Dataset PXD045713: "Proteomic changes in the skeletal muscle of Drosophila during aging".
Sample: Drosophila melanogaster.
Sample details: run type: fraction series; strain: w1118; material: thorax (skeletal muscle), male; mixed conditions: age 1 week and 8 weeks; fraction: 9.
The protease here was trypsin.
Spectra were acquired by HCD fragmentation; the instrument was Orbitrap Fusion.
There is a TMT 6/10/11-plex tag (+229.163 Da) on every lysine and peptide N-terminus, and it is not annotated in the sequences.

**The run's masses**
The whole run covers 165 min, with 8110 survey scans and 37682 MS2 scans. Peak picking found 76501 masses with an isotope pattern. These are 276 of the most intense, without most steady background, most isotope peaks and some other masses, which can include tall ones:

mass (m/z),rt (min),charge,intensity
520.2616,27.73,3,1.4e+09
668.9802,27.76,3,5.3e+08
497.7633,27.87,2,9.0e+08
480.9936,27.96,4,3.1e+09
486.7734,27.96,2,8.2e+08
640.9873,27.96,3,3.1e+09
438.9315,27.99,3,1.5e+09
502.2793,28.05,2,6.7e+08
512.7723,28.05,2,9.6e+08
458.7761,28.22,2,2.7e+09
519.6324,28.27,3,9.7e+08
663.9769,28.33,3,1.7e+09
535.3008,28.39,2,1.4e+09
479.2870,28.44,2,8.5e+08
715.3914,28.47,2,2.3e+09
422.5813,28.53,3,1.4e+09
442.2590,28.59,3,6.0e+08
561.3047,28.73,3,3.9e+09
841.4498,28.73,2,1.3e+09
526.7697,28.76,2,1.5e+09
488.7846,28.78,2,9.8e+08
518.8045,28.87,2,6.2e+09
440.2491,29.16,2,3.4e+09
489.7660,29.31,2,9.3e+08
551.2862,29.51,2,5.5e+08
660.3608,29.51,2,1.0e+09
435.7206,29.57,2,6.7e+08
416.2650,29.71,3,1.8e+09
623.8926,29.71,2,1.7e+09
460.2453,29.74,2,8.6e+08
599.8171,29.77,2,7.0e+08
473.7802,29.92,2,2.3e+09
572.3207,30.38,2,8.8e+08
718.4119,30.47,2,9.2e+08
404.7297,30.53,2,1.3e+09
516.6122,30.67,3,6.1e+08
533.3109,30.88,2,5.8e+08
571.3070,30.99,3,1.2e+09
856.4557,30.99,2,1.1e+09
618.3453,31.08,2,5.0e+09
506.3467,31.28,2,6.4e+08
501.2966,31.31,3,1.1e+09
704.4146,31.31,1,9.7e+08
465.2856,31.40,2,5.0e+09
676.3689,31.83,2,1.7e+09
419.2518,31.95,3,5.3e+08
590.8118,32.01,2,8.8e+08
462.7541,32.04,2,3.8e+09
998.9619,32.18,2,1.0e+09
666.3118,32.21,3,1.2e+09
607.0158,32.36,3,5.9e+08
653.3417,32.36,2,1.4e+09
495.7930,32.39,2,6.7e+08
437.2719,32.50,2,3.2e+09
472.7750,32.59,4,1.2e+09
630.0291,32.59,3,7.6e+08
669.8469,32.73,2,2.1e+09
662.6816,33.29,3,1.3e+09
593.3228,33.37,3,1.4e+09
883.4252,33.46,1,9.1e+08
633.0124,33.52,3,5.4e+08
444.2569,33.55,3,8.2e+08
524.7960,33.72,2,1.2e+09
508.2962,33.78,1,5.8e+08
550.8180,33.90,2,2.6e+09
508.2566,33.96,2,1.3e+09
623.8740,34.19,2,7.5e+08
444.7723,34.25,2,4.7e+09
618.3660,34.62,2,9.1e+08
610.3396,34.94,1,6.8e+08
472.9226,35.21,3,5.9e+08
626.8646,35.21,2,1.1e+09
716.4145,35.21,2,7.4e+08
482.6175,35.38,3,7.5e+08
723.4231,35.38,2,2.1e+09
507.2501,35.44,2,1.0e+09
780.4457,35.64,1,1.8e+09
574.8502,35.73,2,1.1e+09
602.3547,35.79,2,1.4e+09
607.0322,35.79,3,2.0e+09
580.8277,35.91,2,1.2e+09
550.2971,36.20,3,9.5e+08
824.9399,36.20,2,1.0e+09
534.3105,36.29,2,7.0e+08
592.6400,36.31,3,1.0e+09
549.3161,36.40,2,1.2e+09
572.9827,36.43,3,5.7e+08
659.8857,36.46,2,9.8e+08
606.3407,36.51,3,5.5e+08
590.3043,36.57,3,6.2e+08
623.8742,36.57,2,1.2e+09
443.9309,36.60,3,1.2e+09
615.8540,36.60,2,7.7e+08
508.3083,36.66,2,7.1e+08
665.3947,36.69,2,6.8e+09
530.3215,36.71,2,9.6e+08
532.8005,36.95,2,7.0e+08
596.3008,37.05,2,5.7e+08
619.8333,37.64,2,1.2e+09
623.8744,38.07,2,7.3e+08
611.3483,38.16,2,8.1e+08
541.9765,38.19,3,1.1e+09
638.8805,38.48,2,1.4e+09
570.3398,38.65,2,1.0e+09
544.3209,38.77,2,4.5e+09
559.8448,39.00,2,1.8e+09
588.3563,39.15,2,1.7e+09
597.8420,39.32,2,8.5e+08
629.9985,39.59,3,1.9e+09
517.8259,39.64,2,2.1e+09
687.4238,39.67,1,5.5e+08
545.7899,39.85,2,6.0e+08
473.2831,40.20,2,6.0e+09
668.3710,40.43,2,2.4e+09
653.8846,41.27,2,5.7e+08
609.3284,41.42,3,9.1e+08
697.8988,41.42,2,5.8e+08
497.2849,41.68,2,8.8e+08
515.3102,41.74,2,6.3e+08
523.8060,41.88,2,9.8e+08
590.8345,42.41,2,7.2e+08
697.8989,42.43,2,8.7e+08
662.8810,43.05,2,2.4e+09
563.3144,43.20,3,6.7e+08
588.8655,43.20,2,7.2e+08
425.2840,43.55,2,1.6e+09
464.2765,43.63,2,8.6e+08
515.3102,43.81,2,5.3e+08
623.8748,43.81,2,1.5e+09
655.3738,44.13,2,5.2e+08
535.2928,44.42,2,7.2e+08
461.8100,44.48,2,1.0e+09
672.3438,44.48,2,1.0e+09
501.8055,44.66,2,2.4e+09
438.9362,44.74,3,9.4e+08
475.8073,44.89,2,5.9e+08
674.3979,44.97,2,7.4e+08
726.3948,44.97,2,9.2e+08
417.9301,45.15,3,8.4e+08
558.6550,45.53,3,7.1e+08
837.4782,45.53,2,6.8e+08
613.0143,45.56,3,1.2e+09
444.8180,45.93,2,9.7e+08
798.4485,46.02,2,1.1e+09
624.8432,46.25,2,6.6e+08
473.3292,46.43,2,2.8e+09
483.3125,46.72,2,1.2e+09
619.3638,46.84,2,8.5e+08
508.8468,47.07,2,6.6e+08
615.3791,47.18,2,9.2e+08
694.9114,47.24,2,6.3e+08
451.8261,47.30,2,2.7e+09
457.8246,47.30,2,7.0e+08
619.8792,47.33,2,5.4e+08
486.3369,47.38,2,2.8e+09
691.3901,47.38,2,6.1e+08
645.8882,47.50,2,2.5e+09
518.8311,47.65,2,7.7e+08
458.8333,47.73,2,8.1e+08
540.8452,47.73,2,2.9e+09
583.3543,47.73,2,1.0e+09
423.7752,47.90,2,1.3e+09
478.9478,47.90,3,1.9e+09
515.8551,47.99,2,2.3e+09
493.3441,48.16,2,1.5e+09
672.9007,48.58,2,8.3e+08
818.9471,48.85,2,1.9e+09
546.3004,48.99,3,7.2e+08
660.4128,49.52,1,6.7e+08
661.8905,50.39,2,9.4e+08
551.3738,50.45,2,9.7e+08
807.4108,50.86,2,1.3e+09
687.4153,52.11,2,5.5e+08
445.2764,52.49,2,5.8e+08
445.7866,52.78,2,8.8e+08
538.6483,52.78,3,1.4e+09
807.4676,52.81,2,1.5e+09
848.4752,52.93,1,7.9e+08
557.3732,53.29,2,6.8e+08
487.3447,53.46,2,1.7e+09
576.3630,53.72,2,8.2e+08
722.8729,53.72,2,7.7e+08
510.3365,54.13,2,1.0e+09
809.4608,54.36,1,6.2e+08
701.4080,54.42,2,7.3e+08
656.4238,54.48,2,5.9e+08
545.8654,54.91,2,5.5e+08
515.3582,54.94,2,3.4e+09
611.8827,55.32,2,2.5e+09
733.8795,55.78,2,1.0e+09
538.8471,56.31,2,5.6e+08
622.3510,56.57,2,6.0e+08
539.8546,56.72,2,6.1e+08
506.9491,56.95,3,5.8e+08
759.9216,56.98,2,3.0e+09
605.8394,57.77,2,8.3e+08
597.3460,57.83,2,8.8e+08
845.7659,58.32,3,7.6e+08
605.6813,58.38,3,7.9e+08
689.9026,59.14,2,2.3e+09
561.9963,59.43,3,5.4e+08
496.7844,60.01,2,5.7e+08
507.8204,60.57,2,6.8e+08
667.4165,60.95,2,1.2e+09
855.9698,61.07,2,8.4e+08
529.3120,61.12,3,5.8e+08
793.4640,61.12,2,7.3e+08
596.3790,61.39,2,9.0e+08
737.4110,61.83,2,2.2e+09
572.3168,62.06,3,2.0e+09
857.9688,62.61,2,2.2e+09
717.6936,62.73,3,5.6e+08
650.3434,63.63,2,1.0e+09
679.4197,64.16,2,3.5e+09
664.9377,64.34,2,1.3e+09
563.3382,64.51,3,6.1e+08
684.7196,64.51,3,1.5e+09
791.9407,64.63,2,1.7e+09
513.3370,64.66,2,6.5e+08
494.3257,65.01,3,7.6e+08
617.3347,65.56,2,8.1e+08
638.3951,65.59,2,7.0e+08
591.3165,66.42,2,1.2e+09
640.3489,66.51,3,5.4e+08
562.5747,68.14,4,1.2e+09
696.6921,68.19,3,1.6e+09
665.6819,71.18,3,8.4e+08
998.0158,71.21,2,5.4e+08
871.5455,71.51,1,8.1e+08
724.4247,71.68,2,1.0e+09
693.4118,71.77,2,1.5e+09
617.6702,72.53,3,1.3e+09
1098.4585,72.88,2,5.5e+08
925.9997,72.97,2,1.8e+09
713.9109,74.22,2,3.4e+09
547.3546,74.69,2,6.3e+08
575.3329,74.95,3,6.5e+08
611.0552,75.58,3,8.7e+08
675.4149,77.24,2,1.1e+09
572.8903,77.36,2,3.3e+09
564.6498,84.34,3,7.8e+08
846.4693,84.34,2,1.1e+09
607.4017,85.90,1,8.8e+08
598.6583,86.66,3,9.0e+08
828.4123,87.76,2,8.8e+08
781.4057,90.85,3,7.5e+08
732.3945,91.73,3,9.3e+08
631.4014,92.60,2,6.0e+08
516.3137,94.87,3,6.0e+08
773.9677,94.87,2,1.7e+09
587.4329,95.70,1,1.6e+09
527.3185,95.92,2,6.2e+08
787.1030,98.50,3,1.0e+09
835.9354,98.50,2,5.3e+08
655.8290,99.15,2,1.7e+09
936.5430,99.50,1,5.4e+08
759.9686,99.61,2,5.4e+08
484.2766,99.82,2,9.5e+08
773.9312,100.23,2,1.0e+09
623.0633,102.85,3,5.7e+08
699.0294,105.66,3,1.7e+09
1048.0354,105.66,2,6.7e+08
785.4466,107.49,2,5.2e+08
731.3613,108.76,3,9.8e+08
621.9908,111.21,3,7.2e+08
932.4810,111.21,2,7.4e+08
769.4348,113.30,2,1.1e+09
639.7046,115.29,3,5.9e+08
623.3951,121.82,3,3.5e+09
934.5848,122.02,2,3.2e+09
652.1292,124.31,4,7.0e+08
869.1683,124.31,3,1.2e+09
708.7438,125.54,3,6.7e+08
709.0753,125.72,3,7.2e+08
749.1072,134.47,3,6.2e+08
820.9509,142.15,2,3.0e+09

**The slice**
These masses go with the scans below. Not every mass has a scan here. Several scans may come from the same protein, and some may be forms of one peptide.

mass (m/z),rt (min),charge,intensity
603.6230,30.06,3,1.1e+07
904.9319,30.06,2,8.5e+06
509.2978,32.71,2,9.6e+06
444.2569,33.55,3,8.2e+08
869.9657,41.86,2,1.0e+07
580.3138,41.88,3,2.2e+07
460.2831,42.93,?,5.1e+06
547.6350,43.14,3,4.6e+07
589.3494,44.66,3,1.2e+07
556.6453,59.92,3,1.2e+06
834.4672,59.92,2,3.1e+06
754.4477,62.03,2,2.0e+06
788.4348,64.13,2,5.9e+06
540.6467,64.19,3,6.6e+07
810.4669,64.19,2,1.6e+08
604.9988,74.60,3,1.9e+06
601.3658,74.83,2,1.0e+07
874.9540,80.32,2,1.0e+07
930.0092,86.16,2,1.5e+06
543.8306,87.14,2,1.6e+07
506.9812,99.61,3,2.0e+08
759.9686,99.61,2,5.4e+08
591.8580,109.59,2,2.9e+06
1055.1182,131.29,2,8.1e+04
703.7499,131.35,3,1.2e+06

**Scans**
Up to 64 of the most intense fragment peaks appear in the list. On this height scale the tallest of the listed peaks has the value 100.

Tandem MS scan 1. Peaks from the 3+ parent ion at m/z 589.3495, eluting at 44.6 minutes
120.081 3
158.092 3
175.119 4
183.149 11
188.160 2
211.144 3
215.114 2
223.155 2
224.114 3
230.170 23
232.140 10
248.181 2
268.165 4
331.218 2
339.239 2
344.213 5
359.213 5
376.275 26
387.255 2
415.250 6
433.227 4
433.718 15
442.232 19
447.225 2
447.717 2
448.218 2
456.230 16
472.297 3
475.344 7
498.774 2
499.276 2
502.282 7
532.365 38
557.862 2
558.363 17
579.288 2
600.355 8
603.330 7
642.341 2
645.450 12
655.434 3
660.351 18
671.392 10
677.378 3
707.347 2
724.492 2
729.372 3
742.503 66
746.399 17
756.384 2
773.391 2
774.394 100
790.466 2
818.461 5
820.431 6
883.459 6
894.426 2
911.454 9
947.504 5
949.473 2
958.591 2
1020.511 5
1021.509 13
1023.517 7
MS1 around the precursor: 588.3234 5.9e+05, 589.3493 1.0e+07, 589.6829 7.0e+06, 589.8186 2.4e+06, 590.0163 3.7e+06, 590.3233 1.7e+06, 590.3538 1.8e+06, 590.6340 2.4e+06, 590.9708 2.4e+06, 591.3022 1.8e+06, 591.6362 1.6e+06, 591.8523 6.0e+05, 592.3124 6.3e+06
Best hit: NASTGNHIPIGVK, firm
From: 10 kDa heat shock protein, mitochondrial (Dmel\CG11267, Q9VU35)
Peak assignments:
183.149  int(IP-CO)
211.144  int(IP)
230.170  cleaved tag
268.165  int(PIG)
344.213  b_1
376.275  y_1
387.255  a_2
415.250  b_2
447.225  b_7-H2O^2
447.717  b_7-NH3^2
448.218  b_7-NH3^2 isotope
456.230  b_7^2
475.344  y_2
502.282  b_3
532.365  y_3
603.330  b_4
642.341  b_5-H2O
645.450  y_4
660.351  b_5
742.503  y_5
746.399  a_6
756.384  b_6-H2O
774.394  b_6
883.459  a_7
894.426  b_7-NH3
911.454  b_7
Probable second peptide in the scan: ELQAFEGR [z=2] - y_1 175.119, y_2 232.140, b_2 472.297, y_5 579.288, b_3 600.355, b_4 671.392, y_6 707.347, b_5 818.461, y_7 820.431, b_6 947.504

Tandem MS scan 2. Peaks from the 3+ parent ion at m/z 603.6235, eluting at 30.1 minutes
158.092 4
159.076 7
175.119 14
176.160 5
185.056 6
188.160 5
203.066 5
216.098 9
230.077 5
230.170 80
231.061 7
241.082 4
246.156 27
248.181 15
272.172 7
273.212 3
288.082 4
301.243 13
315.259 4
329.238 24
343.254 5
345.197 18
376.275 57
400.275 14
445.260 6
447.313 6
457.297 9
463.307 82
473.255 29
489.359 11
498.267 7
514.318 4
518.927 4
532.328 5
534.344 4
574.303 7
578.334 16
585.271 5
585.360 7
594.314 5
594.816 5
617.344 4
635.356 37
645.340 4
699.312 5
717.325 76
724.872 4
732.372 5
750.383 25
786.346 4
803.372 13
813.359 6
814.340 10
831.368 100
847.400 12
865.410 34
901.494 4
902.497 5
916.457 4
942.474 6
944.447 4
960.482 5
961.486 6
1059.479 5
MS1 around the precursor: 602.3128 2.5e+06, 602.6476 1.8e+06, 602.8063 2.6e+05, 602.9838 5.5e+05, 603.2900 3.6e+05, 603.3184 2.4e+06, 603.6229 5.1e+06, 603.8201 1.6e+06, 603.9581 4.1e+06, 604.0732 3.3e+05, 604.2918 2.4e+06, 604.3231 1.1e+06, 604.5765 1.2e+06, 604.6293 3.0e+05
Best hit: DQEDNIDDGDSK, firm
From: Golgi phosphoprotein 3 homolog sauron (sau, Q9VQ93)
Peak assignments:
185.056  int(DS-H2O)
203.066  int(DS)
230.077  int(DN)
230.170  cleaved tag
231.061  int(DD)
288.082  int(DDG)
345.197  b_1
376.275  y_1
445.260  a_2
463.307  y_2
473.255  b_2
574.303  a_3
578.334  y_3
585.271  b_3-NH3
617.344  y_4-H2O
635.356  y_4
699.312  b_4-H2O
717.325  b_4
732.372  y_5-H2O
750.383  y_5
803.372  a_5
813.359  b_5-H2O
814.340  b_5-NH3
831.368  b_5
847.400  y_6-H2O
865.410  y_6
916.457  a_6
944.447  b_6
960.482  y_7-H2O
961.486  y_7-H2O isotope
1059.479  b_7

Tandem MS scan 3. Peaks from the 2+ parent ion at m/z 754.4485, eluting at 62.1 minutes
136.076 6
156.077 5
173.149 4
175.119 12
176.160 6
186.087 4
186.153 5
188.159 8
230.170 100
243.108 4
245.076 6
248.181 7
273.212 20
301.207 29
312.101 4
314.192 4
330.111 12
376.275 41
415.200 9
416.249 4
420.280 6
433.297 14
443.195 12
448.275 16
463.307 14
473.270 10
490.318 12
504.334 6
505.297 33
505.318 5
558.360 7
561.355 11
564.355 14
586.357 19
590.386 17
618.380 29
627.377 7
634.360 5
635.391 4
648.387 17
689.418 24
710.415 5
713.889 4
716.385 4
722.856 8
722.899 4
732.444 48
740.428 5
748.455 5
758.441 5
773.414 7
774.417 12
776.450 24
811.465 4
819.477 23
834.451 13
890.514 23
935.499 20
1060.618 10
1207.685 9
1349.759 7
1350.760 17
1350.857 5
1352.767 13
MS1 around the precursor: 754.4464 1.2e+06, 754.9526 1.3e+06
Best hit: AFGIASPATSK, firm
From: Kinesin heavy chain 73, isoform E (Khc-73, A0A0B4KFR5)
Peak assignments:
230.170  cleaved tag
273.212  a_1
301.207  b_1
376.275  y_1
420.280  a_2
448.275  b_2
463.307  y_2
505.297  b_3
564.355  y_3
590.386  a_4
618.380  b_4
635.391  y_4
689.418  b_5
732.444  y_5
748.455  a_6
758.441  b_6-H2O
776.450  b_6
819.477  y_6
890.514  y_7
1060.618  y_9
1207.685  y_10

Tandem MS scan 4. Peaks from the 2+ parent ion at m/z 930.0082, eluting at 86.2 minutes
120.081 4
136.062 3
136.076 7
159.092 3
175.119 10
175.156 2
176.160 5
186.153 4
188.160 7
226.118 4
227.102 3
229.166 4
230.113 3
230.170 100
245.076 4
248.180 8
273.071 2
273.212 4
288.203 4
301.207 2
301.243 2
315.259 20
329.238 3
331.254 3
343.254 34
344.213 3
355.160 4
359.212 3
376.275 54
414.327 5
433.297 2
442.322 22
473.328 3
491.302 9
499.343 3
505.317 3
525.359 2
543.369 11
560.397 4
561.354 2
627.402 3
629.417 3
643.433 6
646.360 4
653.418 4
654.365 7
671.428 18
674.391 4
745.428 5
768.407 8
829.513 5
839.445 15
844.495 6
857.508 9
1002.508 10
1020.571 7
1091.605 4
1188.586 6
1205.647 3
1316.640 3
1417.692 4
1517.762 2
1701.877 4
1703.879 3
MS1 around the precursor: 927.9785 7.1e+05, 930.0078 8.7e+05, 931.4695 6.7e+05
Best hit: IVTQWYANYDK, firm
From: Endoribonuclease Dcr-2 (Dcr-2, A1ZAW0)
Peak assignments:
136.076  immonium Y
159.092  immonium W
230.113  int(TQ)
230.170  cleaved tag
315.259  a_1
343.254  b_1
376.275  y_1
414.327  a_2
442.322  b_2
491.302  y_2
525.359  b_3-H2O
543.369  b_3
643.433  a_4
653.418  b_4-H2O
654.365  y_3
671.428  b_4
768.407  y_4
829.513  a_5
839.445  y_5
857.508  b_5
1002.508  y_6
1020.571  b_6
1091.605  b_7
1188.586  y_7
1205.647  b_8
1316.640  y_8
1417.692  y_9

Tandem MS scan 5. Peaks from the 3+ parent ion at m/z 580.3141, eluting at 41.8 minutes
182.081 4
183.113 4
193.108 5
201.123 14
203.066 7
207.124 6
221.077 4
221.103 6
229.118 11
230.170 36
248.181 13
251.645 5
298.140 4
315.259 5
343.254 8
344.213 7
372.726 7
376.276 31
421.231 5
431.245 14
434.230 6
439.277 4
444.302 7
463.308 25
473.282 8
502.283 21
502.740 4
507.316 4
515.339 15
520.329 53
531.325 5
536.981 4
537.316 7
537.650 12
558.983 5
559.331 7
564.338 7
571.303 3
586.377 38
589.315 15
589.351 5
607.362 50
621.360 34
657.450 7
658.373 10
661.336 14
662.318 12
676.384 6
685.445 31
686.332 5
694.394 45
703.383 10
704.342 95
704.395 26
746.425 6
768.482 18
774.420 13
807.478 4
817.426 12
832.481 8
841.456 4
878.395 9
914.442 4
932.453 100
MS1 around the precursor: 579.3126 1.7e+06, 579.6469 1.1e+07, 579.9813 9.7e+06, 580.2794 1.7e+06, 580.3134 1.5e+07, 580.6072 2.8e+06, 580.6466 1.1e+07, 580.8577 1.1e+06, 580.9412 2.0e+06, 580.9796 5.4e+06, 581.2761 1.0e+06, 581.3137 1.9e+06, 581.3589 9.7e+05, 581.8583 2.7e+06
Best hit: NSASDLDLSSGSK, firm
From: Transmembrane protein 120 homolog (CG32795, Q9U1M2)
Peak assignments:
183.113  int(LS-H2O)
201.123  int(LS)
203.066  int(SD)
229.118  int(DL)
230.170  cleaved tag
344.213  b_1
376.276  y_1
431.245  b_2
463.308  y_2
502.283  b_3
520.329  y_3
571.303  b_4-H2O
589.315  b_4
589.351  y_4-H2O
607.362  y_4
676.384  y_5-H2O
686.332  b_5-H2O
694.394  y_5
704.342  b_5
807.478  y_6
817.426  b_6
914.442  b_7-H2O
932.453  b_7
Probable second peptide in the scan: ITAAVM[+15.9949]HM[+15.9949]GGMK [z=3] - b_2 444.302, y_2 507.316, b_3 515.339, y_3 564.338, b_4 586.377, y_4 621.360, b_5 685.445, b_6 832.481

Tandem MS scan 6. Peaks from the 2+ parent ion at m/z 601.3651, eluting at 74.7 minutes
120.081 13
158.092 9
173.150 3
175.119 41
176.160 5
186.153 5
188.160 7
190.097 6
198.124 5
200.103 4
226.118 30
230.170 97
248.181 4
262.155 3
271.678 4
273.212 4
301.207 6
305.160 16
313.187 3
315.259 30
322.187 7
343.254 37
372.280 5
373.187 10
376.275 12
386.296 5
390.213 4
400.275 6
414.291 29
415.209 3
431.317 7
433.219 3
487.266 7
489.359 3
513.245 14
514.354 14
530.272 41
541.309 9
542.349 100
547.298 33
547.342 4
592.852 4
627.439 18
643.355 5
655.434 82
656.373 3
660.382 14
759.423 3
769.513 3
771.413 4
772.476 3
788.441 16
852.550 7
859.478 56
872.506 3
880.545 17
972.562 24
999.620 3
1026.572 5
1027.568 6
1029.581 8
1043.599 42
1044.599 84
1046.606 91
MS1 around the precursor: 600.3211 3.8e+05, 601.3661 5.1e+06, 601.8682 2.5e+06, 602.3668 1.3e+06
Best hit: LAQLPQFR, firm
From: Tryptophan--tRNA ligase, mitochondrial (TrpRS-m, Q9VVL8)
Peak assignments:
120.081  immonium F
158.092  y_1-NH3
175.119  y_1
198.124  int(PQ-CO)
200.103  int(AQ)
226.118  int(PQ)
230.170  cleaved tag
305.160  y_2-NH3
313.187  int(AQL)
315.259  a_1
322.187  y_2
343.254  b_1
373.187  int(PQF)
386.296  a_2
414.291  b_2
433.219  y_3-NH3
514.354  a_3
530.272  y_4-NH3
542.349  b_3
547.298  y_4
592.852  precursor-NH3^2
627.439  a_4
643.355  y_5-NH3
655.434  b_4
660.382  y_5
771.413  y_6-NH3
788.441  y_6
852.550  a_6
859.478  y_7
880.545  b_6

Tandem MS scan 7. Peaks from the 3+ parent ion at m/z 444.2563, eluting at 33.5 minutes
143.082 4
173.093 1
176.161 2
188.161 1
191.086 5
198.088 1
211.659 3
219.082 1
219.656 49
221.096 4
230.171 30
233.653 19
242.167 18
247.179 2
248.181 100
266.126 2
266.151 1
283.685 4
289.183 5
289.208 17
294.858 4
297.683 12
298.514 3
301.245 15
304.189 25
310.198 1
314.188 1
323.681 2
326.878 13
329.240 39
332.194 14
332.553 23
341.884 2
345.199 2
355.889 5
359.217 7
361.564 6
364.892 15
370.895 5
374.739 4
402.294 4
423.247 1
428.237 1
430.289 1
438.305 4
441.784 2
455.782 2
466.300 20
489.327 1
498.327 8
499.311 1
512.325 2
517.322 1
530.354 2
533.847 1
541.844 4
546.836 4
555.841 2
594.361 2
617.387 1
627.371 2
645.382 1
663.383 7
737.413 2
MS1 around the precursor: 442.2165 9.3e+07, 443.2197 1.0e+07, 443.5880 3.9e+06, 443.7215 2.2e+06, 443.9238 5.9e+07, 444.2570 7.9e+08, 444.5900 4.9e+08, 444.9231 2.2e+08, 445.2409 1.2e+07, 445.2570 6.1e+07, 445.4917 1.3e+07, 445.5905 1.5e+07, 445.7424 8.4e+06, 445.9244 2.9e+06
Best hit: none found

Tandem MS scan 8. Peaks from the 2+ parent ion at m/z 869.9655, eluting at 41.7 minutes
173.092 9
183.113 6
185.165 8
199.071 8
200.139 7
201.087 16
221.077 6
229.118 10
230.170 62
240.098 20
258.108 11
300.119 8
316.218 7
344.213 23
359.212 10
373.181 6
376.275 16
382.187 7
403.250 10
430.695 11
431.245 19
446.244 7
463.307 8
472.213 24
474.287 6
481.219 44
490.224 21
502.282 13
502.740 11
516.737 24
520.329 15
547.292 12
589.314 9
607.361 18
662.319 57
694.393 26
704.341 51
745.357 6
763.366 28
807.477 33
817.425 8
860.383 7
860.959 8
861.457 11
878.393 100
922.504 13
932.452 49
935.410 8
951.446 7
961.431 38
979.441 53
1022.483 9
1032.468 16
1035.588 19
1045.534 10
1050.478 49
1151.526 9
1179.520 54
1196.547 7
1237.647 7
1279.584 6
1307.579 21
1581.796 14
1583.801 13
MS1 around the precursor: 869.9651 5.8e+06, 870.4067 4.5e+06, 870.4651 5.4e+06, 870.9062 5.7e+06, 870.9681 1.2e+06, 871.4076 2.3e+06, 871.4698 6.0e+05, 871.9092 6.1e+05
Same neutral mass as scan 5, in a different charge state and at about the same time. The peaks in common include that scan's b_6, b_7, y_1, y_2, y_3, y_4, y_5 and y_6.
Best hit: NSASDLDLSSGSK, firm
From: Transmembrane protein 120 homolog (CG32795, Q9U1M2)
Peak assignments:
230.170  cleaved tag
316.218  a_1
344.213  b_1
376.275  y_1
403.250  a_2
431.245  b_2
463.307  y_2
474.287  a_3
502.282  b_3
520.329  y_3
589.314  b_4
607.361  y_4
694.393  y_5
704.341  b_5
807.477  y_6
817.425  b_6
860.959  precursor-H2O^2
861.457  precursor-NH3^2
922.504  y_7
932.452  b_7
1035.588  y_8
1045.534  b_8
1237.647  y_10

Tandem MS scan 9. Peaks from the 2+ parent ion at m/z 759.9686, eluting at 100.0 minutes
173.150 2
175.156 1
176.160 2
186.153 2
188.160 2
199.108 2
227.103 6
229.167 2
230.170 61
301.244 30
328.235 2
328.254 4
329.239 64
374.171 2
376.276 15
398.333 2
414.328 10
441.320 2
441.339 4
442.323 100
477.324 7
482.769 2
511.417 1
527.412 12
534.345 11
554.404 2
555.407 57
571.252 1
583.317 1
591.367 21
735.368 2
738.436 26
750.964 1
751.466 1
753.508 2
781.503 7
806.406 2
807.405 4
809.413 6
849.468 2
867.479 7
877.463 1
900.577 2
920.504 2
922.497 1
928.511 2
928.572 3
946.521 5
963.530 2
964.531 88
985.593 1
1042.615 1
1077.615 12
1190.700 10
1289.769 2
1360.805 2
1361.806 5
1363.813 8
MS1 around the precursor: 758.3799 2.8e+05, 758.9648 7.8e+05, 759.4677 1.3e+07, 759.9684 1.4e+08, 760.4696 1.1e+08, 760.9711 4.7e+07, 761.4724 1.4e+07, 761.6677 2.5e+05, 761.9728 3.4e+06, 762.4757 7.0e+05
Best hit: VLLPEFGGTK, firm
From: 10 kDa heat shock protein, mitochondrial (Dmel\CG11267, Q9VU35)
Peak assignments:
199.108  int(PE-CO)
227.103  int(PE)
230.170  cleaved tag
301.244  a_1
329.239  b_1
374.171  int(PEF)
376.276  y_1
414.328  a_2
442.323  b_2
477.324  y_2
482.769  y_7^2
527.412  a_3
534.345  y_3
555.407  b_3
591.367  y_4
738.436  y_5
750.964  precursor-H2O^2
751.466  precursor-H2O^2 isotope
753.508  a_5
781.503  b_5
849.468  y_6-H2O
867.479  y_6
900.577  a_6
928.572  b_6
946.521  y_7-H2O
964.531  y_7
985.593  b_7
1042.615  b_8
1077.615  y_8
1190.700  y_9

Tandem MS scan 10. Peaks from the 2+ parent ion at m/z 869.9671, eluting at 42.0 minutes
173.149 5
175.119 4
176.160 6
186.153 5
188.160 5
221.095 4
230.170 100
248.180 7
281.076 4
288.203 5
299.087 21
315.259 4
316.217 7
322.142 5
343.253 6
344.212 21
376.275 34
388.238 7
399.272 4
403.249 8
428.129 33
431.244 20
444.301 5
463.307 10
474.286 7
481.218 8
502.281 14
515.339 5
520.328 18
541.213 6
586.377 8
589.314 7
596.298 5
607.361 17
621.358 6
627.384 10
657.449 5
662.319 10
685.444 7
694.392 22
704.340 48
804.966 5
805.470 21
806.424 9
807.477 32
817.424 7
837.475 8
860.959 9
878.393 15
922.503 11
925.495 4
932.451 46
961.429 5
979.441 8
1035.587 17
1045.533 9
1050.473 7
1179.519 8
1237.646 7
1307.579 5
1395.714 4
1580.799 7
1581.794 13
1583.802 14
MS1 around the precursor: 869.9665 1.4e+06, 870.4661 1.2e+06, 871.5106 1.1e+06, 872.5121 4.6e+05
Same neutral mass as scan 5, in a different charge state and at about the same time. Shared peaks include scan 5's b_6, b_7, y_1, y_2, y_3, y_4, y_5 and y_6.
Best hit: NSASDLDLSSGSK, firm
From: Transmembrane protein 120 homolog (CG32795, Q9U1M2)
Peak assignments:
230.170  cleaved tag
316.217  a_1
344.212  b_1
376.275  y_1
403.249  a_2
431.244  b_2
463.307  y_2
474.286  a_3
502.281  b_3
520.328  y_3
589.314  b_4
607.361  y_4
694.392  y_5
704.340  b_5
807.477  y_6
817.424  b_6
860.959  precursor-H2O^2
922.503  y_7
932.451  b_7
1035.587  y_8
1045.533  b_8
1237.646  y_10
1395.714  y_12

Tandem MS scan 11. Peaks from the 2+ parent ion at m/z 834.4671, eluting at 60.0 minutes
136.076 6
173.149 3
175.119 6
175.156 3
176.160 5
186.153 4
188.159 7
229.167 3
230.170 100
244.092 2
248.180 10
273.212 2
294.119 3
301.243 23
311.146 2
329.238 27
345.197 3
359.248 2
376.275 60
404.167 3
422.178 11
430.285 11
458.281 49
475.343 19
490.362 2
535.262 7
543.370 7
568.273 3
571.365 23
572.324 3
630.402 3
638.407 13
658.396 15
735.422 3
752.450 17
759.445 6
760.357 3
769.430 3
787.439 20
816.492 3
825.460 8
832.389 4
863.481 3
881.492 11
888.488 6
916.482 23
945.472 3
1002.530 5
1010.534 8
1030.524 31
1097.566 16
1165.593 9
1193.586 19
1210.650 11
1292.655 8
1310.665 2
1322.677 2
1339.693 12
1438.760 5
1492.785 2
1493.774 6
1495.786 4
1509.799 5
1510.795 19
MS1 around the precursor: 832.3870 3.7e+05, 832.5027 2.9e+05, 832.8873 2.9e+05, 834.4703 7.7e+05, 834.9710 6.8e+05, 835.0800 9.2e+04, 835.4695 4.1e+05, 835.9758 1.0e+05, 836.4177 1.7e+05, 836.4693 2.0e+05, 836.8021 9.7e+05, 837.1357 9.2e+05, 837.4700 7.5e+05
Best hit: VELSEENYVK, firm
From: beta-N-acetylhexosaminidase (Hexo1, Q0E8H9)
Peak assignments:
136.076  immonium Y
230.170  cleaved tag
244.092  int(EN)
301.243  a_1
329.238  b_1
359.248  y_1-NH3
376.275  y_1
430.285  a_2
458.281  b_2
475.343  y_2
543.370  a_3
571.365  b_3
630.402  a_4
638.407  y_3
658.396  b_4
735.422  y_4-NH3
752.450  y_4
759.445  a_5
769.430  b_5-H2O
787.439  b_5
825.460  precursor-H2O^2
863.481  y_5-H2O
881.492  y_5
888.488  a_6
916.482  b_6
1002.530  a_7
1010.534  y_6
1030.524  b_7
1097.566  y_7
1165.593  a_8
1193.586  b_8
1210.650  y_8
1292.655  b_9
1322.677  y_9-NH3
1339.693  y_9

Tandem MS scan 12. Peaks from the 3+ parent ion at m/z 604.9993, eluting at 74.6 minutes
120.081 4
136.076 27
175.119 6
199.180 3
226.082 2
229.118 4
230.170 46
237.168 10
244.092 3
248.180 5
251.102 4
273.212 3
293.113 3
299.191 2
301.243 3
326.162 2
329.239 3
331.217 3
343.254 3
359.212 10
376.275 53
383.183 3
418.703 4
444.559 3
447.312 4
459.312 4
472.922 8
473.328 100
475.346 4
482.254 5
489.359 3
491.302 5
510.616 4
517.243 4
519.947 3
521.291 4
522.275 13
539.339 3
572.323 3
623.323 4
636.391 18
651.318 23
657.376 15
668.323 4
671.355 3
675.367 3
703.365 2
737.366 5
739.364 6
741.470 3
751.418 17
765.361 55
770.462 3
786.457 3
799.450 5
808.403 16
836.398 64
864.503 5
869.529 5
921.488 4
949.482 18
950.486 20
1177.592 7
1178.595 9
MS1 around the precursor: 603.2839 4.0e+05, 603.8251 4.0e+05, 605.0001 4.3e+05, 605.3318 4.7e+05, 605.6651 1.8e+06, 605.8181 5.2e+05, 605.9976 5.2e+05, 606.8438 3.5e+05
Best hit: EYENALIDYPK, firm
From: Tumor necrosis factor family member eiger (egr, Q8MUJ1)
Peak assignments:
136.076  immonium Y
226.082  int(EN-H2O)
229.118  int(ID)
230.170  cleaved tag
237.168  y_2^2
244.092  int(EN)
293.113  int(YE)
331.217  a_1
359.212  b_1
376.275  y_1
473.328  y_2
522.275  b_2
623.323  a_3
636.391  y_3
651.318  b_3
737.366  a_4
751.418  y_4
765.361  b_4
808.403  a_5
836.398  b_5
864.503  y_5
921.488  a_6
949.482  b_6
950.486  b_6 isotope
1177.592  b_8
1178.595  b_8 isotope

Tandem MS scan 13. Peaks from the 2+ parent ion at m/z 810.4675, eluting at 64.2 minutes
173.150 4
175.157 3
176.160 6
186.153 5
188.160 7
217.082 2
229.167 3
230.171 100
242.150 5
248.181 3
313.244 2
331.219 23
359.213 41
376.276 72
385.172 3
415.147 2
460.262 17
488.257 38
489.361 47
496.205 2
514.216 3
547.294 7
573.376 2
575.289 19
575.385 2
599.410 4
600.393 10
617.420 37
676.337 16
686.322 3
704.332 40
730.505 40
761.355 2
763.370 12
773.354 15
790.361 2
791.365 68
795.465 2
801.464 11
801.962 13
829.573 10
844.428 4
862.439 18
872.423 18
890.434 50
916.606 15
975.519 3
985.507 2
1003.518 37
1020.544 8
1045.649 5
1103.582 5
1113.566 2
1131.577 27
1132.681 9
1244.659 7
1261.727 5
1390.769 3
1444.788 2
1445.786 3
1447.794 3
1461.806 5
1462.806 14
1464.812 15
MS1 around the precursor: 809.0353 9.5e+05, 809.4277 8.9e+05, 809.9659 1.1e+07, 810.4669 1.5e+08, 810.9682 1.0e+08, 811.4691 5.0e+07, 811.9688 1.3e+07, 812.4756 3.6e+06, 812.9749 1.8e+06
Best hit: EESESVLQLK, firm
From: Serine/threonine-protein phosphatase 2B catalytic subunit 2 (Pp2B-14D, Q27889) (or a close relative)
Peak assignments:
217.082  int(ES)
230.171  cleaved tag
242.150  int(LQ)
331.219  a_1
359.213  b_1
376.276  y_1
460.262  a_2
488.257  b_2
489.361  y_2
547.294  a_3
575.289  b_3
599.410  y_3-H2O
600.393  y_3-NH3
617.420  y_3
676.337  a_4
686.322  b_4-H2O
704.332  b_4
730.505  y_4
763.370  a_5
773.354  b_5-H2O
791.365  b_5
801.464  precursor-H2O^2
801.962  precursor-NH3^2
829.573  y_5
862.439  a_6
872.423  b_6-H2O
890.434  b_6
916.606  y_6
975.519  a_7
985.507  b_7-H2O
1003.518  b_7
1045.649  y_7
1103.582  a_8
1113.566  b_8-H2O
1131.577  b_8
1132.681  y_8
1244.659  b_9
1261.727  y_9

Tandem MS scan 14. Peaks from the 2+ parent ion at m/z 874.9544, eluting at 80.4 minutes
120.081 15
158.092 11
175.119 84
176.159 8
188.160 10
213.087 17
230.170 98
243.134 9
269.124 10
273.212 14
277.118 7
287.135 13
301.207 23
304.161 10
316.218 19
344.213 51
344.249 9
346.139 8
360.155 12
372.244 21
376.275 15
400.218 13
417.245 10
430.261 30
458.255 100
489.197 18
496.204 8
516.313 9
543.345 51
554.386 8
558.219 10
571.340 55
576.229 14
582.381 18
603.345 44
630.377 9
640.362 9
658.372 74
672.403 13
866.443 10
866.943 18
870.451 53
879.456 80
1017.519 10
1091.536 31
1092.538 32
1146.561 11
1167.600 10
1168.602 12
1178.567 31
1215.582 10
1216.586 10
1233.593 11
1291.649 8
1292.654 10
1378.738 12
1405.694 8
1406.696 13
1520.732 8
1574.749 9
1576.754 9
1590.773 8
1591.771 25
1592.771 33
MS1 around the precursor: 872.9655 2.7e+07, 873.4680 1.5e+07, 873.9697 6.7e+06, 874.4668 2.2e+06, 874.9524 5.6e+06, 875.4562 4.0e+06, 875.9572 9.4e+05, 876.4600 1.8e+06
Best hit: NNISPDFESVLER, firm
From: Endoribonuclease Dcr-2 (Dcr-2, A1ZAW0)
Peak assignments:
120.081  immonium F
158.092  y_1-NH3
175.119  y_1
213.087  int(PD)
230.170  cleaved tag
243.134  int(LE)
277.118  int(FE)
287.135  y_2-NH3
304.161  y_2
316.218  a_1
344.213  b_1
360.155  int(PDF)
400.218  y_3-NH3
417.245  y_3
430.261  a_2
458.255  b_2
489.197  int(PDFE)
516.313  y_4
543.345  a_3
571.340  b_3
576.229  int(PDFES)
603.345  y_5
630.377  a_4
640.362  b_4-H2O
658.372  b_4
866.443  precursor-NH3^2
866.943  precursor-NH3^2 isotope
870.451  b_6
879.456  y_7
1017.519  b_7
1091.536  y_9
1092.538  y_9 isotope
1146.561  b_8
1178.567  y_10
1215.582  b_9-H2O
1216.586  b_9-H2O isotope
1233.593  b_9
1291.649  y_11
1292.654  y_11 isotope
1405.694  y_12
1406.696  y_12 isotope

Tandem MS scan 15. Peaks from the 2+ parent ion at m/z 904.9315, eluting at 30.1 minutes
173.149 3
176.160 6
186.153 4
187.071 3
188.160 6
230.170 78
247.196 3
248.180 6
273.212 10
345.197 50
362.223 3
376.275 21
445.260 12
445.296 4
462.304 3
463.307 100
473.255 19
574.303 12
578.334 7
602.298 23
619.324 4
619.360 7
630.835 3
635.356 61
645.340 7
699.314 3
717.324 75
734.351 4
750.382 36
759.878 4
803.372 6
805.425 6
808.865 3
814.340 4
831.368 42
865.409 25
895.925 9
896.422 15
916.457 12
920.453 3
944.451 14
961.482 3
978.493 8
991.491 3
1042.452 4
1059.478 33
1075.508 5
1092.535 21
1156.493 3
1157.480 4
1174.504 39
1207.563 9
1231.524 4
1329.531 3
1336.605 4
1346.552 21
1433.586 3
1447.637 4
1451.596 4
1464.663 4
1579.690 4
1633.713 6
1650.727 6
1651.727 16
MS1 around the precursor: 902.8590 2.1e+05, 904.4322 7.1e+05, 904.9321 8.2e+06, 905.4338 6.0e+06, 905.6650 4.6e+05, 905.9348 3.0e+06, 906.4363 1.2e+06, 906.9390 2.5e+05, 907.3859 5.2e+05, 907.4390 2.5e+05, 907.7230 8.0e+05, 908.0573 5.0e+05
The same neutral mass as scan 2, in a different charge state and at about the same time. Recurring here: scan 2's b_6, b_7, y_1, y_2, y_3, y_4, y_5 and y_6.
Best hit: DQEDNIDDGDSK, firm
From: Golgi phosphoprotein 3 homolog sauron (sau, Q9VQ93)
Peak assignments:
230.170  cleaved tag
345.197  b_1
376.275  y_1
445.260  a_2
445.296  y_2-H2O
463.307  y_2
473.255  b_2
574.303  a_3
578.334  y_3
602.298  b_3
635.356  y_4
699.314  b_4-H2O
717.324  b_4
750.382  y_5
803.372  a_5
814.340  b_5-NH3
831.368  b_5
865.409  y_6
895.925  precursor-H2O^2
896.422  precursor-NH3^2
916.457  a_6
944.451  b_6
978.493  y_7
1042.452  b_7-NH3
1059.478  b_7
1075.508  y_8-NH3
1092.535  y_8
1156.493  b_8-H2O
1157.480  b_8-NH3
1174.504  b_8
1207.563  y_9
1231.524  b_9
1329.531  b_10-NH3
1336.605  y_10
1346.552  b_10
1433.586  b_11
1447.637  y_11-NH3
1464.663  y_11

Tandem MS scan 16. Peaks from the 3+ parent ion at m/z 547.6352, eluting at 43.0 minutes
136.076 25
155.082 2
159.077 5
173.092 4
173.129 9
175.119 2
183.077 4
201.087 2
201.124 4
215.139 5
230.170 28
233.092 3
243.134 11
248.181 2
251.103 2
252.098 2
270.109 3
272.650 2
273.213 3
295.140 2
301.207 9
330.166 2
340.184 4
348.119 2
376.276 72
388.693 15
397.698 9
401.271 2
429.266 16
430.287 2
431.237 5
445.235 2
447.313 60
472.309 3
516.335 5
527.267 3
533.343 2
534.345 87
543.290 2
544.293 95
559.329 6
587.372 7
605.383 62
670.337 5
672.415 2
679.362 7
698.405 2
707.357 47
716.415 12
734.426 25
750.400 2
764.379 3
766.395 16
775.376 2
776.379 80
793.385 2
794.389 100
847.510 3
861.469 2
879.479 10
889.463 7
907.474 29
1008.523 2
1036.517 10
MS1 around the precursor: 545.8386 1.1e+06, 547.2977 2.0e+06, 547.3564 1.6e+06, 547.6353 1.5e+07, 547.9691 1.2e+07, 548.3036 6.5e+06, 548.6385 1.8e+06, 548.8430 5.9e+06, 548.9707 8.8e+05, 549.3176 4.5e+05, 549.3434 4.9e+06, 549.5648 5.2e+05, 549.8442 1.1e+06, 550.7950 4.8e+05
Best hit: MATSSSLEASAK, fair
Peak assignments:
155.082  int(AT-H2O)
159.077  int(AS)
173.092  int(AT)
173.129  int(SL-CO)
183.077  int(EA-H2O)
201.087  int(EA)
201.124  int(SL)
215.139  int(LE-CO)
230.170  cleaved tag
243.134  int(LE)
330.166  int(SLE)
376.276  y_1
430.287  y_2-NH3
447.313  y_2
516.335  y_3-H2O
534.345  y_3
587.372  y_4-H2O
605.383  y_4
679.362  a_5
707.357  b_5
716.415  y_5-H2O
734.426  y_5
766.395  a_6
776.379  b_6-H2O
794.389  b_6
847.510  y_6
879.479  a_7
889.463  b_7-H2O
907.474  b_7
1008.523  a_8
1036.517  b_8

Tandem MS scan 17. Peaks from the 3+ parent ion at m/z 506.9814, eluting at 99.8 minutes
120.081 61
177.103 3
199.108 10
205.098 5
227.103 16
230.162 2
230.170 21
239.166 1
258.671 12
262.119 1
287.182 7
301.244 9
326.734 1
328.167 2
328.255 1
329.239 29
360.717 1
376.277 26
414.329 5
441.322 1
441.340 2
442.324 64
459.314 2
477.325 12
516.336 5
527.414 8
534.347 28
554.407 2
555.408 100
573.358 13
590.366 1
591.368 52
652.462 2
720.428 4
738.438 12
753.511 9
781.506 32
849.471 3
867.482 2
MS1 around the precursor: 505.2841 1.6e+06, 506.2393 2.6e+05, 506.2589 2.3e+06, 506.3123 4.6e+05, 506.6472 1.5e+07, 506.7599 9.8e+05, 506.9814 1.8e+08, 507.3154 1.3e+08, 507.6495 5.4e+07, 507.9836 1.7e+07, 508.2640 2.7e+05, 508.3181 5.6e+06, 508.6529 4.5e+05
The same neutral mass as scan 9, in a different charge state and at about the same time. Recurring here: that scan's b_3, b_5, y_1, y_2, y_3, y_4, y_5 and y_6.
Best hit: VLLPEFGGTK, firm
From: 10 kDa heat shock protein, mitochondrial (Dmel\CG11267, Q9VU35)
Peak assignments:
120.081  immonium F
177.103  int(FG-CO)
199.108  int(PE-CO)
205.098  int(FG)
227.103  int(PE)
230.162  y_2-H2O^2
230.170  cleaved tag
239.166  y_2^2
258.671  y_3-H2O^2
262.119  int(FGG)
287.182  y_4-H2O^2
301.244  a_1
329.239  b_1
360.717  y_5-H2O^2
376.277  y_1
414.329  a_2
442.324  b_2
459.314  y_2-H2O
477.325  y_2
516.336  y_3-H2O
527.414  a_3
534.347  y_3
555.408  b_3
573.358  y_4-H2O
591.368  y_4
652.462  b_4
720.428  y_5-H2O
738.438  y_5
753.511  a_5
781.506  b_5
849.471  y_6-H2O
867.482  y_6

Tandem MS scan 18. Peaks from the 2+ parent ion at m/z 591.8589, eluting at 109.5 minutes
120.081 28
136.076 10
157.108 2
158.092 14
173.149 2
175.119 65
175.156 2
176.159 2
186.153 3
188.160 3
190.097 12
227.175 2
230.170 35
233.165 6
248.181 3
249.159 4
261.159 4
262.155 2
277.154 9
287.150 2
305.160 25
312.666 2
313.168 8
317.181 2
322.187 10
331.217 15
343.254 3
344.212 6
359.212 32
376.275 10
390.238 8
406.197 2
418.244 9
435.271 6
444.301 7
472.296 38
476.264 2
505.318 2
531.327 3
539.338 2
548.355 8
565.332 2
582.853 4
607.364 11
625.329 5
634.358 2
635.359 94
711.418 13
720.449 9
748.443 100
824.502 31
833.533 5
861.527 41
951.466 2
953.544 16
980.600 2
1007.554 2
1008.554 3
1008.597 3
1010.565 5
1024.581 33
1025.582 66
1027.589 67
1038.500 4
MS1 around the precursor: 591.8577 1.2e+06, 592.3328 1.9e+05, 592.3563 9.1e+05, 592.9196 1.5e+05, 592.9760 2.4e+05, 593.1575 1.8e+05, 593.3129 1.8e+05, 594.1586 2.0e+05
Best hit: ELYLLFR, firm
From: Protein couch potato (cpo, Q01617)
Peak assignments:
120.081  immonium F
136.076  immonium Y
157.108  y_1-H2O
158.092  y_1-NH3
175.119  y_1
227.175  int(LL)
230.170  cleaved tag
233.165  int(LF-CO)
249.159  int(LY-CO)
261.159  int(LF)
277.154  int(LY)
305.160  y_2-NH3
322.187  y_2
331.217  a_1
359.212  b_1
390.238  int(LYL)
418.244  y_3-NH3
435.271  y_3
444.301  a_2
472.296  b_2
531.327  y_4-NH3
548.355  y_4
582.853  precursor-H2O^2
607.364  a_3
635.359  b_3
711.418  y_5
720.449  a_4
748.443  b_4
824.502  y_6
833.533  a_5
861.527  b_5
980.600  a_6
1008.597  b_6

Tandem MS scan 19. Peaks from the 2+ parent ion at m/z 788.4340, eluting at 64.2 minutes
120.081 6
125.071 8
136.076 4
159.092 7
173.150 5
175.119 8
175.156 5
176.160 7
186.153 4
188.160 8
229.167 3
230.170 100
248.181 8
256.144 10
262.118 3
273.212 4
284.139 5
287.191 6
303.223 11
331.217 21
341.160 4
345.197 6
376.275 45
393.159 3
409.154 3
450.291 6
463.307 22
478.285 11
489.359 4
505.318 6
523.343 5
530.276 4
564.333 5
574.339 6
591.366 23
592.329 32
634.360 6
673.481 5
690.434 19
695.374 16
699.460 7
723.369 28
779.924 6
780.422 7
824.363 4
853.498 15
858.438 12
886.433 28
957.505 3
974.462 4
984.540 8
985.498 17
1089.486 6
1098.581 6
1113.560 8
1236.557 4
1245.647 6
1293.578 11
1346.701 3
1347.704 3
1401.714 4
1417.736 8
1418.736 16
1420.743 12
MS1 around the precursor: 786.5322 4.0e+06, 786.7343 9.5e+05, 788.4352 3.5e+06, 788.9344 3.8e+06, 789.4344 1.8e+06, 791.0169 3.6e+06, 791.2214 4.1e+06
Best hit: TFNMYVQSK, firm
From: Endoribonuclease Dcr-2 (Dcr-2, A1ZAW0)
Peak assignments:
120.081  immonium F
136.076  immonium Y
230.170  cleaved tag
262.118  int(FN)
303.223  a_1
331.217  b_1
376.275  y_1
393.159  int(FNM)
409.154  int(NMY)
450.291  a_2
463.307  y_2
478.285  b_2
564.333  a_3
574.339  y_3-NH3
591.366  y_3
592.329  b_3
690.434  y_4
695.374  a_4
723.369  b_4
779.924  precursor-NH3^2
780.422  precursor-NH3^2 isotope
853.498  y_5
858.438  a_5
886.433  b_5
957.505  a_6
984.540  y_6
985.498  b_6
1098.581  y_7
1113.560  b_7
1245.647  y_8

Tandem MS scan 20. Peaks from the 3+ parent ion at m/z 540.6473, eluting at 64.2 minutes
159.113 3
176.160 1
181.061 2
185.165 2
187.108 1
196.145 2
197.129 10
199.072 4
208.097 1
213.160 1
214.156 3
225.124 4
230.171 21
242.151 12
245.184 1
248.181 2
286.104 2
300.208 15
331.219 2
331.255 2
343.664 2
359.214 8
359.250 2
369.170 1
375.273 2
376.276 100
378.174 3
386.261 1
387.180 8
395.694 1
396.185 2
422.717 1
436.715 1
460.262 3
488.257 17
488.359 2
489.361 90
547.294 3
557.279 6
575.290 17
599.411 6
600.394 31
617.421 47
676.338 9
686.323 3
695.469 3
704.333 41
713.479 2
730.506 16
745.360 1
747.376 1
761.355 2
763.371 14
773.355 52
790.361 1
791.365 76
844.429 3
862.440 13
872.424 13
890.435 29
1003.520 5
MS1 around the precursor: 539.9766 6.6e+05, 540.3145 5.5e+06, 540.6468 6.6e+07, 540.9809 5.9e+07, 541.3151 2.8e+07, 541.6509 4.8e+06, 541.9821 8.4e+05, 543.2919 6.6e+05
The same neutral mass as scan 13, at another charge and at about the same time. The peaks in common include scan 13's b_4, b_5, b_6, b_7, y_1, y_2, y_3 and y_4.
Best hit: EESESVLQLK, firm
From: Serine/threonine-protein phosphatase 2B catalytic subunit 2 (Pp2B-14D, Q27889) (or a close relative)
Peak assignments:
159.113  int(SV-CO)
185.165  int(VL-CO)
187.108  int(SV)
213.160  int(VL)
214.156  int(LQ-CO)
230.171  cleaved tag
242.151  int(LQ)
245.184  y_2^2
331.219  a_1
359.214  b_1
359.250  y_1-NH3
376.276  y_1
460.262  a_2
488.257  b_2
489.361  y_2
547.294  a_3
557.279  b_3-H2O
575.290  b_3
599.411  y_3-H2O
600.394  y_3-NH3
617.421  y_3
676.338  a_4
686.323  b_4-H2O
704.333  b_4
713.479  y_4-NH3
730.506  y_4
763.371  a_5
773.355  b_5-H2O
791.365  b_5
862.440  a_6
872.424  b_6-H2O
890.435  b_6
1003.520  b_7

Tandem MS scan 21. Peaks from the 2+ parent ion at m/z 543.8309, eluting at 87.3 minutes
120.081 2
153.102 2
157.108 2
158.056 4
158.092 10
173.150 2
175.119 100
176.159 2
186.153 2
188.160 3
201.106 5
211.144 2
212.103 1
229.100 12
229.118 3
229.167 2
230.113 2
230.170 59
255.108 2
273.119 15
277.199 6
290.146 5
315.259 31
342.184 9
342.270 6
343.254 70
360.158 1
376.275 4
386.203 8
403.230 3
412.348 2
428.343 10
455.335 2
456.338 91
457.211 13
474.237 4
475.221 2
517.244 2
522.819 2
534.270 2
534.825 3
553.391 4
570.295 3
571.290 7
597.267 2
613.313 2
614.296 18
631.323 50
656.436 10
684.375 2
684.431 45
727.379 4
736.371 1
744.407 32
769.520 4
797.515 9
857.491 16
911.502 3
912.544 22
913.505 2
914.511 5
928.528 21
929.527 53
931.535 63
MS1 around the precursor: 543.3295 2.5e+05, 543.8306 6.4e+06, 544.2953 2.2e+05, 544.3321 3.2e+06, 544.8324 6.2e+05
Best hit: IIPMLDR, good; else LIPMLDR, speculative
I/L variants: identical fragment masses.
From: 10 kDa heat shock protein, mitochondrial (Dmel\CG11267, Q9VU35)
Peak assignments (first sequence):
157.108  y_1-H2O
158.092  y_1-NH3
175.119  y_1
201.106  int(PM-CO)
211.144  int(IP)
229.100  int(PM)
229.118  int(LD)
230.170  cleaved tag
273.119  y_2-NH3
290.146  y_2
315.259  a_1
342.184  int(IPM)
343.254  b_1
360.158  int(MLD)
386.203  y_3-NH3
403.230  y_3
428.343  a_2
456.338  b_2
457.211  int(PMLD)
517.244  y_4-NH3
534.270  y_4
534.825  precursor-H2O^2
553.391  b_3
613.313  y_5-H2O
614.296  y_5-NH3
631.323  y_5
656.436  a_4
684.431  b_4
727.379  y_6-NH3
744.407  y_6
769.520  a_5
797.515  b_5
912.544  b_6

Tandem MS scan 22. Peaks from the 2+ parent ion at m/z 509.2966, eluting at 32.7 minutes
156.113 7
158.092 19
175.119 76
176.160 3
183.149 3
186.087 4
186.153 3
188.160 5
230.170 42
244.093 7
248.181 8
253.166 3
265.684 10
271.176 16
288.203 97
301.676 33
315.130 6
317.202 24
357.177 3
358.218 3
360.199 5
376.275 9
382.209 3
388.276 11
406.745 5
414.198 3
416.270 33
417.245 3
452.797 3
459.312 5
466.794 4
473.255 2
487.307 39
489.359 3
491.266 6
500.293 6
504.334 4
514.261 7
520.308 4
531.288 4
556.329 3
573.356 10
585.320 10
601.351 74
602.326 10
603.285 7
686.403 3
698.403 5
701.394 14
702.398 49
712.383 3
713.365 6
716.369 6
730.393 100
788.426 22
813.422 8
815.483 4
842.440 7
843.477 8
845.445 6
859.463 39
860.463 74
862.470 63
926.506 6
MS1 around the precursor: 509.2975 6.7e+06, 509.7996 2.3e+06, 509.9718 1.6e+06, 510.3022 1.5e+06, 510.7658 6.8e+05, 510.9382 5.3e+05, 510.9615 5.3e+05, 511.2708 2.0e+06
Best hit: SVANELR, good
From: Guanylate cyclase soluble subunit beta-1 (Gycbeta100B, Q9VA09)
Peak assignments:
158.092  y_1-NH3
175.119  y_1
186.087  int(AN)
230.170  cleaved tag
244.093  int(NE)
271.176  y_2-NH3
288.203  y_2
315.130  int(ANE)
317.202  b_1
357.177  int(NEL)
388.276  a_2
414.198  int(VANE)
416.270  b_2
417.245  y_3
459.312  a_3
487.307  b_3
500.293  precursor-H2O^2
514.261  y_4-NH3
531.288  y_4
573.356  a_4
601.351  b_4
602.326  y_5
701.394  y_6
702.398  a_5
712.383  b_5-H2O
713.365  b_5-NH3
730.393  b_5
815.483  a_6
843.477  b_6

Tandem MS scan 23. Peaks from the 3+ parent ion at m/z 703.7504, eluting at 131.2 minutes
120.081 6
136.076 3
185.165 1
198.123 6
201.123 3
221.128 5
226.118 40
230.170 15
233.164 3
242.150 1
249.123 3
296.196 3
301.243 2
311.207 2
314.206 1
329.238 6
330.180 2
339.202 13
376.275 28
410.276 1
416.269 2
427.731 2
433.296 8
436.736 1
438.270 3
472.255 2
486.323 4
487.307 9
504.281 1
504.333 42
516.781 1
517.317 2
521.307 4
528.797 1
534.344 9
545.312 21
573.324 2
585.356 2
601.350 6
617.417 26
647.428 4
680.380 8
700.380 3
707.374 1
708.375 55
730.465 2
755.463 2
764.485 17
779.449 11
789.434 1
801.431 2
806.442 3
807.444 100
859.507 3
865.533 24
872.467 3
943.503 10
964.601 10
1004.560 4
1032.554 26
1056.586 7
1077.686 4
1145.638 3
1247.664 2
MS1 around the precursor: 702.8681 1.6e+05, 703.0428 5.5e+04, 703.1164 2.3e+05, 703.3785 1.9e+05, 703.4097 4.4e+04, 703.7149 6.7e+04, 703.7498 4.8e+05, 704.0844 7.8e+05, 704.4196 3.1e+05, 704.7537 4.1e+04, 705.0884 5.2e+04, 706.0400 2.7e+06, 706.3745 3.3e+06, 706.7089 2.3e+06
Best hit: VSEYVPQIVTFIQK, firm
From: Cysteine--tRNA ligase, cytoplasmic (CysRS, Q7KN90)
Peak assignments:
120.081  immonium F
136.076  immonium Y
198.123  int(PQ-CO)
201.123  int(VT)
221.128  int(TF-CO)
226.118  int(PQ)
230.170  cleaved tag
242.150  int(QI)
249.123  int(TF)
296.196  int(IVT-H2O)
301.243  a_1
314.206  int(IVT)
329.238  b_1
339.202  int(PQI)
376.275  y_1
416.269  b_2
438.270  int(VPQI)
486.323  y_2-H2O
487.307  y_2-NH3
504.333  y_2
517.317  a_3
545.312  b_3
617.417  y_3
680.380  a_4
708.375  b_4
764.485  y_4
779.449  a_5
789.434  b_5-H2O
807.444  b_5
865.533  y_5
964.601  y_6
1004.560  a_7
1032.554  b_7
1077.686  y_7
1145.638  b_8

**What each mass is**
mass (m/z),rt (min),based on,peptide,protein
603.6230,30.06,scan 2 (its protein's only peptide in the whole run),DQEDNIDDGDSK,sau (rests on one peptide)
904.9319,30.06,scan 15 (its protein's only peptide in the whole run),DQEDNIDDGDSK,sau (rests on one peptide)
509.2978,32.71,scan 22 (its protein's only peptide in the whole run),SVANELR,Gycbeta100B (rests on one peptide)
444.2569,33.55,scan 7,unknown,-
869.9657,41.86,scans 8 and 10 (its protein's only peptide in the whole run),NSASDLDLSSGSK,CG32795 (rests on one peptide)
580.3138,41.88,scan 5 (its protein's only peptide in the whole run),NSASDLDLSSGSK,CG32795 (rests on one peptide)
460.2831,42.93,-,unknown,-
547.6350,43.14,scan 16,MATSSSLEASAK (uncertain),-
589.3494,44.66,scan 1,NASTGNHIPIGVK,"10 kDa heat shock protein, mitochondrial (Q9VU35)"
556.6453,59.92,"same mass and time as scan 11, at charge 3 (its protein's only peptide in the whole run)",VELSEENYVK,Hexo1 (rests on one peptide)
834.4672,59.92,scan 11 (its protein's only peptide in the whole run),VELSEENYVK,Hexo1 (rests on one peptide)
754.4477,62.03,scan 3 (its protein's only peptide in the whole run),AFGIASPATSK,Khc-73 (rests on one peptide)
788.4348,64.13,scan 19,TFNMYVQSK,Dcr-2
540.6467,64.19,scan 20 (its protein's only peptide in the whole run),EESESVLQLK,Pp2B-14D (or a close relative) (rests on one peptide)
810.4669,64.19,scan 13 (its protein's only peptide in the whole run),EESESVLQLK,Pp2B-14D (or a close relative) (rests on one peptide)
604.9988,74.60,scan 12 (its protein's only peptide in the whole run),EYENALIDYPK,egr (rests on one peptide)
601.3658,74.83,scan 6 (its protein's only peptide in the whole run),LAQLPQFR,TrpRS-m (rests on one peptide)
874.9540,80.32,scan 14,NNISPDFESVLER,Dcr-2
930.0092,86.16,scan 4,IVTQWYANYDK,Dcr-2
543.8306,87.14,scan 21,IIPMLDR,"10 kDa heat shock protein, mitochondrial (Q9VU35)"
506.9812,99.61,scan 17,VLLPEFGGTK,"10 kDa heat shock protein, mitochondrial (Q9VU35)"
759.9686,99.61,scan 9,VLLPEFGGTK,"10 kDa heat shock protein, mitochondrial (Q9VU35)"
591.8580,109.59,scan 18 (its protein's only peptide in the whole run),ELYLLFR,cpo (rests on one peptide)
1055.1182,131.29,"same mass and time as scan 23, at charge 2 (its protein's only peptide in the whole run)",VSEYVPQIVTFIQK,CysRS (rests on one peptide)
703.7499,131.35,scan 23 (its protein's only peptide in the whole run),VSEYVPQIVTFIQK,CysRS (rests on one peptide)

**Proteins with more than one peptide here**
- Scans 1, 9, 17 and 21: 3 peptides of 10 kDa heat shock protein, mitochondrial (Dmel\CG11267, Q9VU35). These scans cover residues 8-14, 54-66 and 71-80 of its 103 residues.
- Scans 4, 14 and 19: 3 peptides of Endoribonuclease Dcr-2 (Dcr-2, A1ZAW0). These scans cover residues 428-440, 484-492 and 881-891 of its 1722 residues.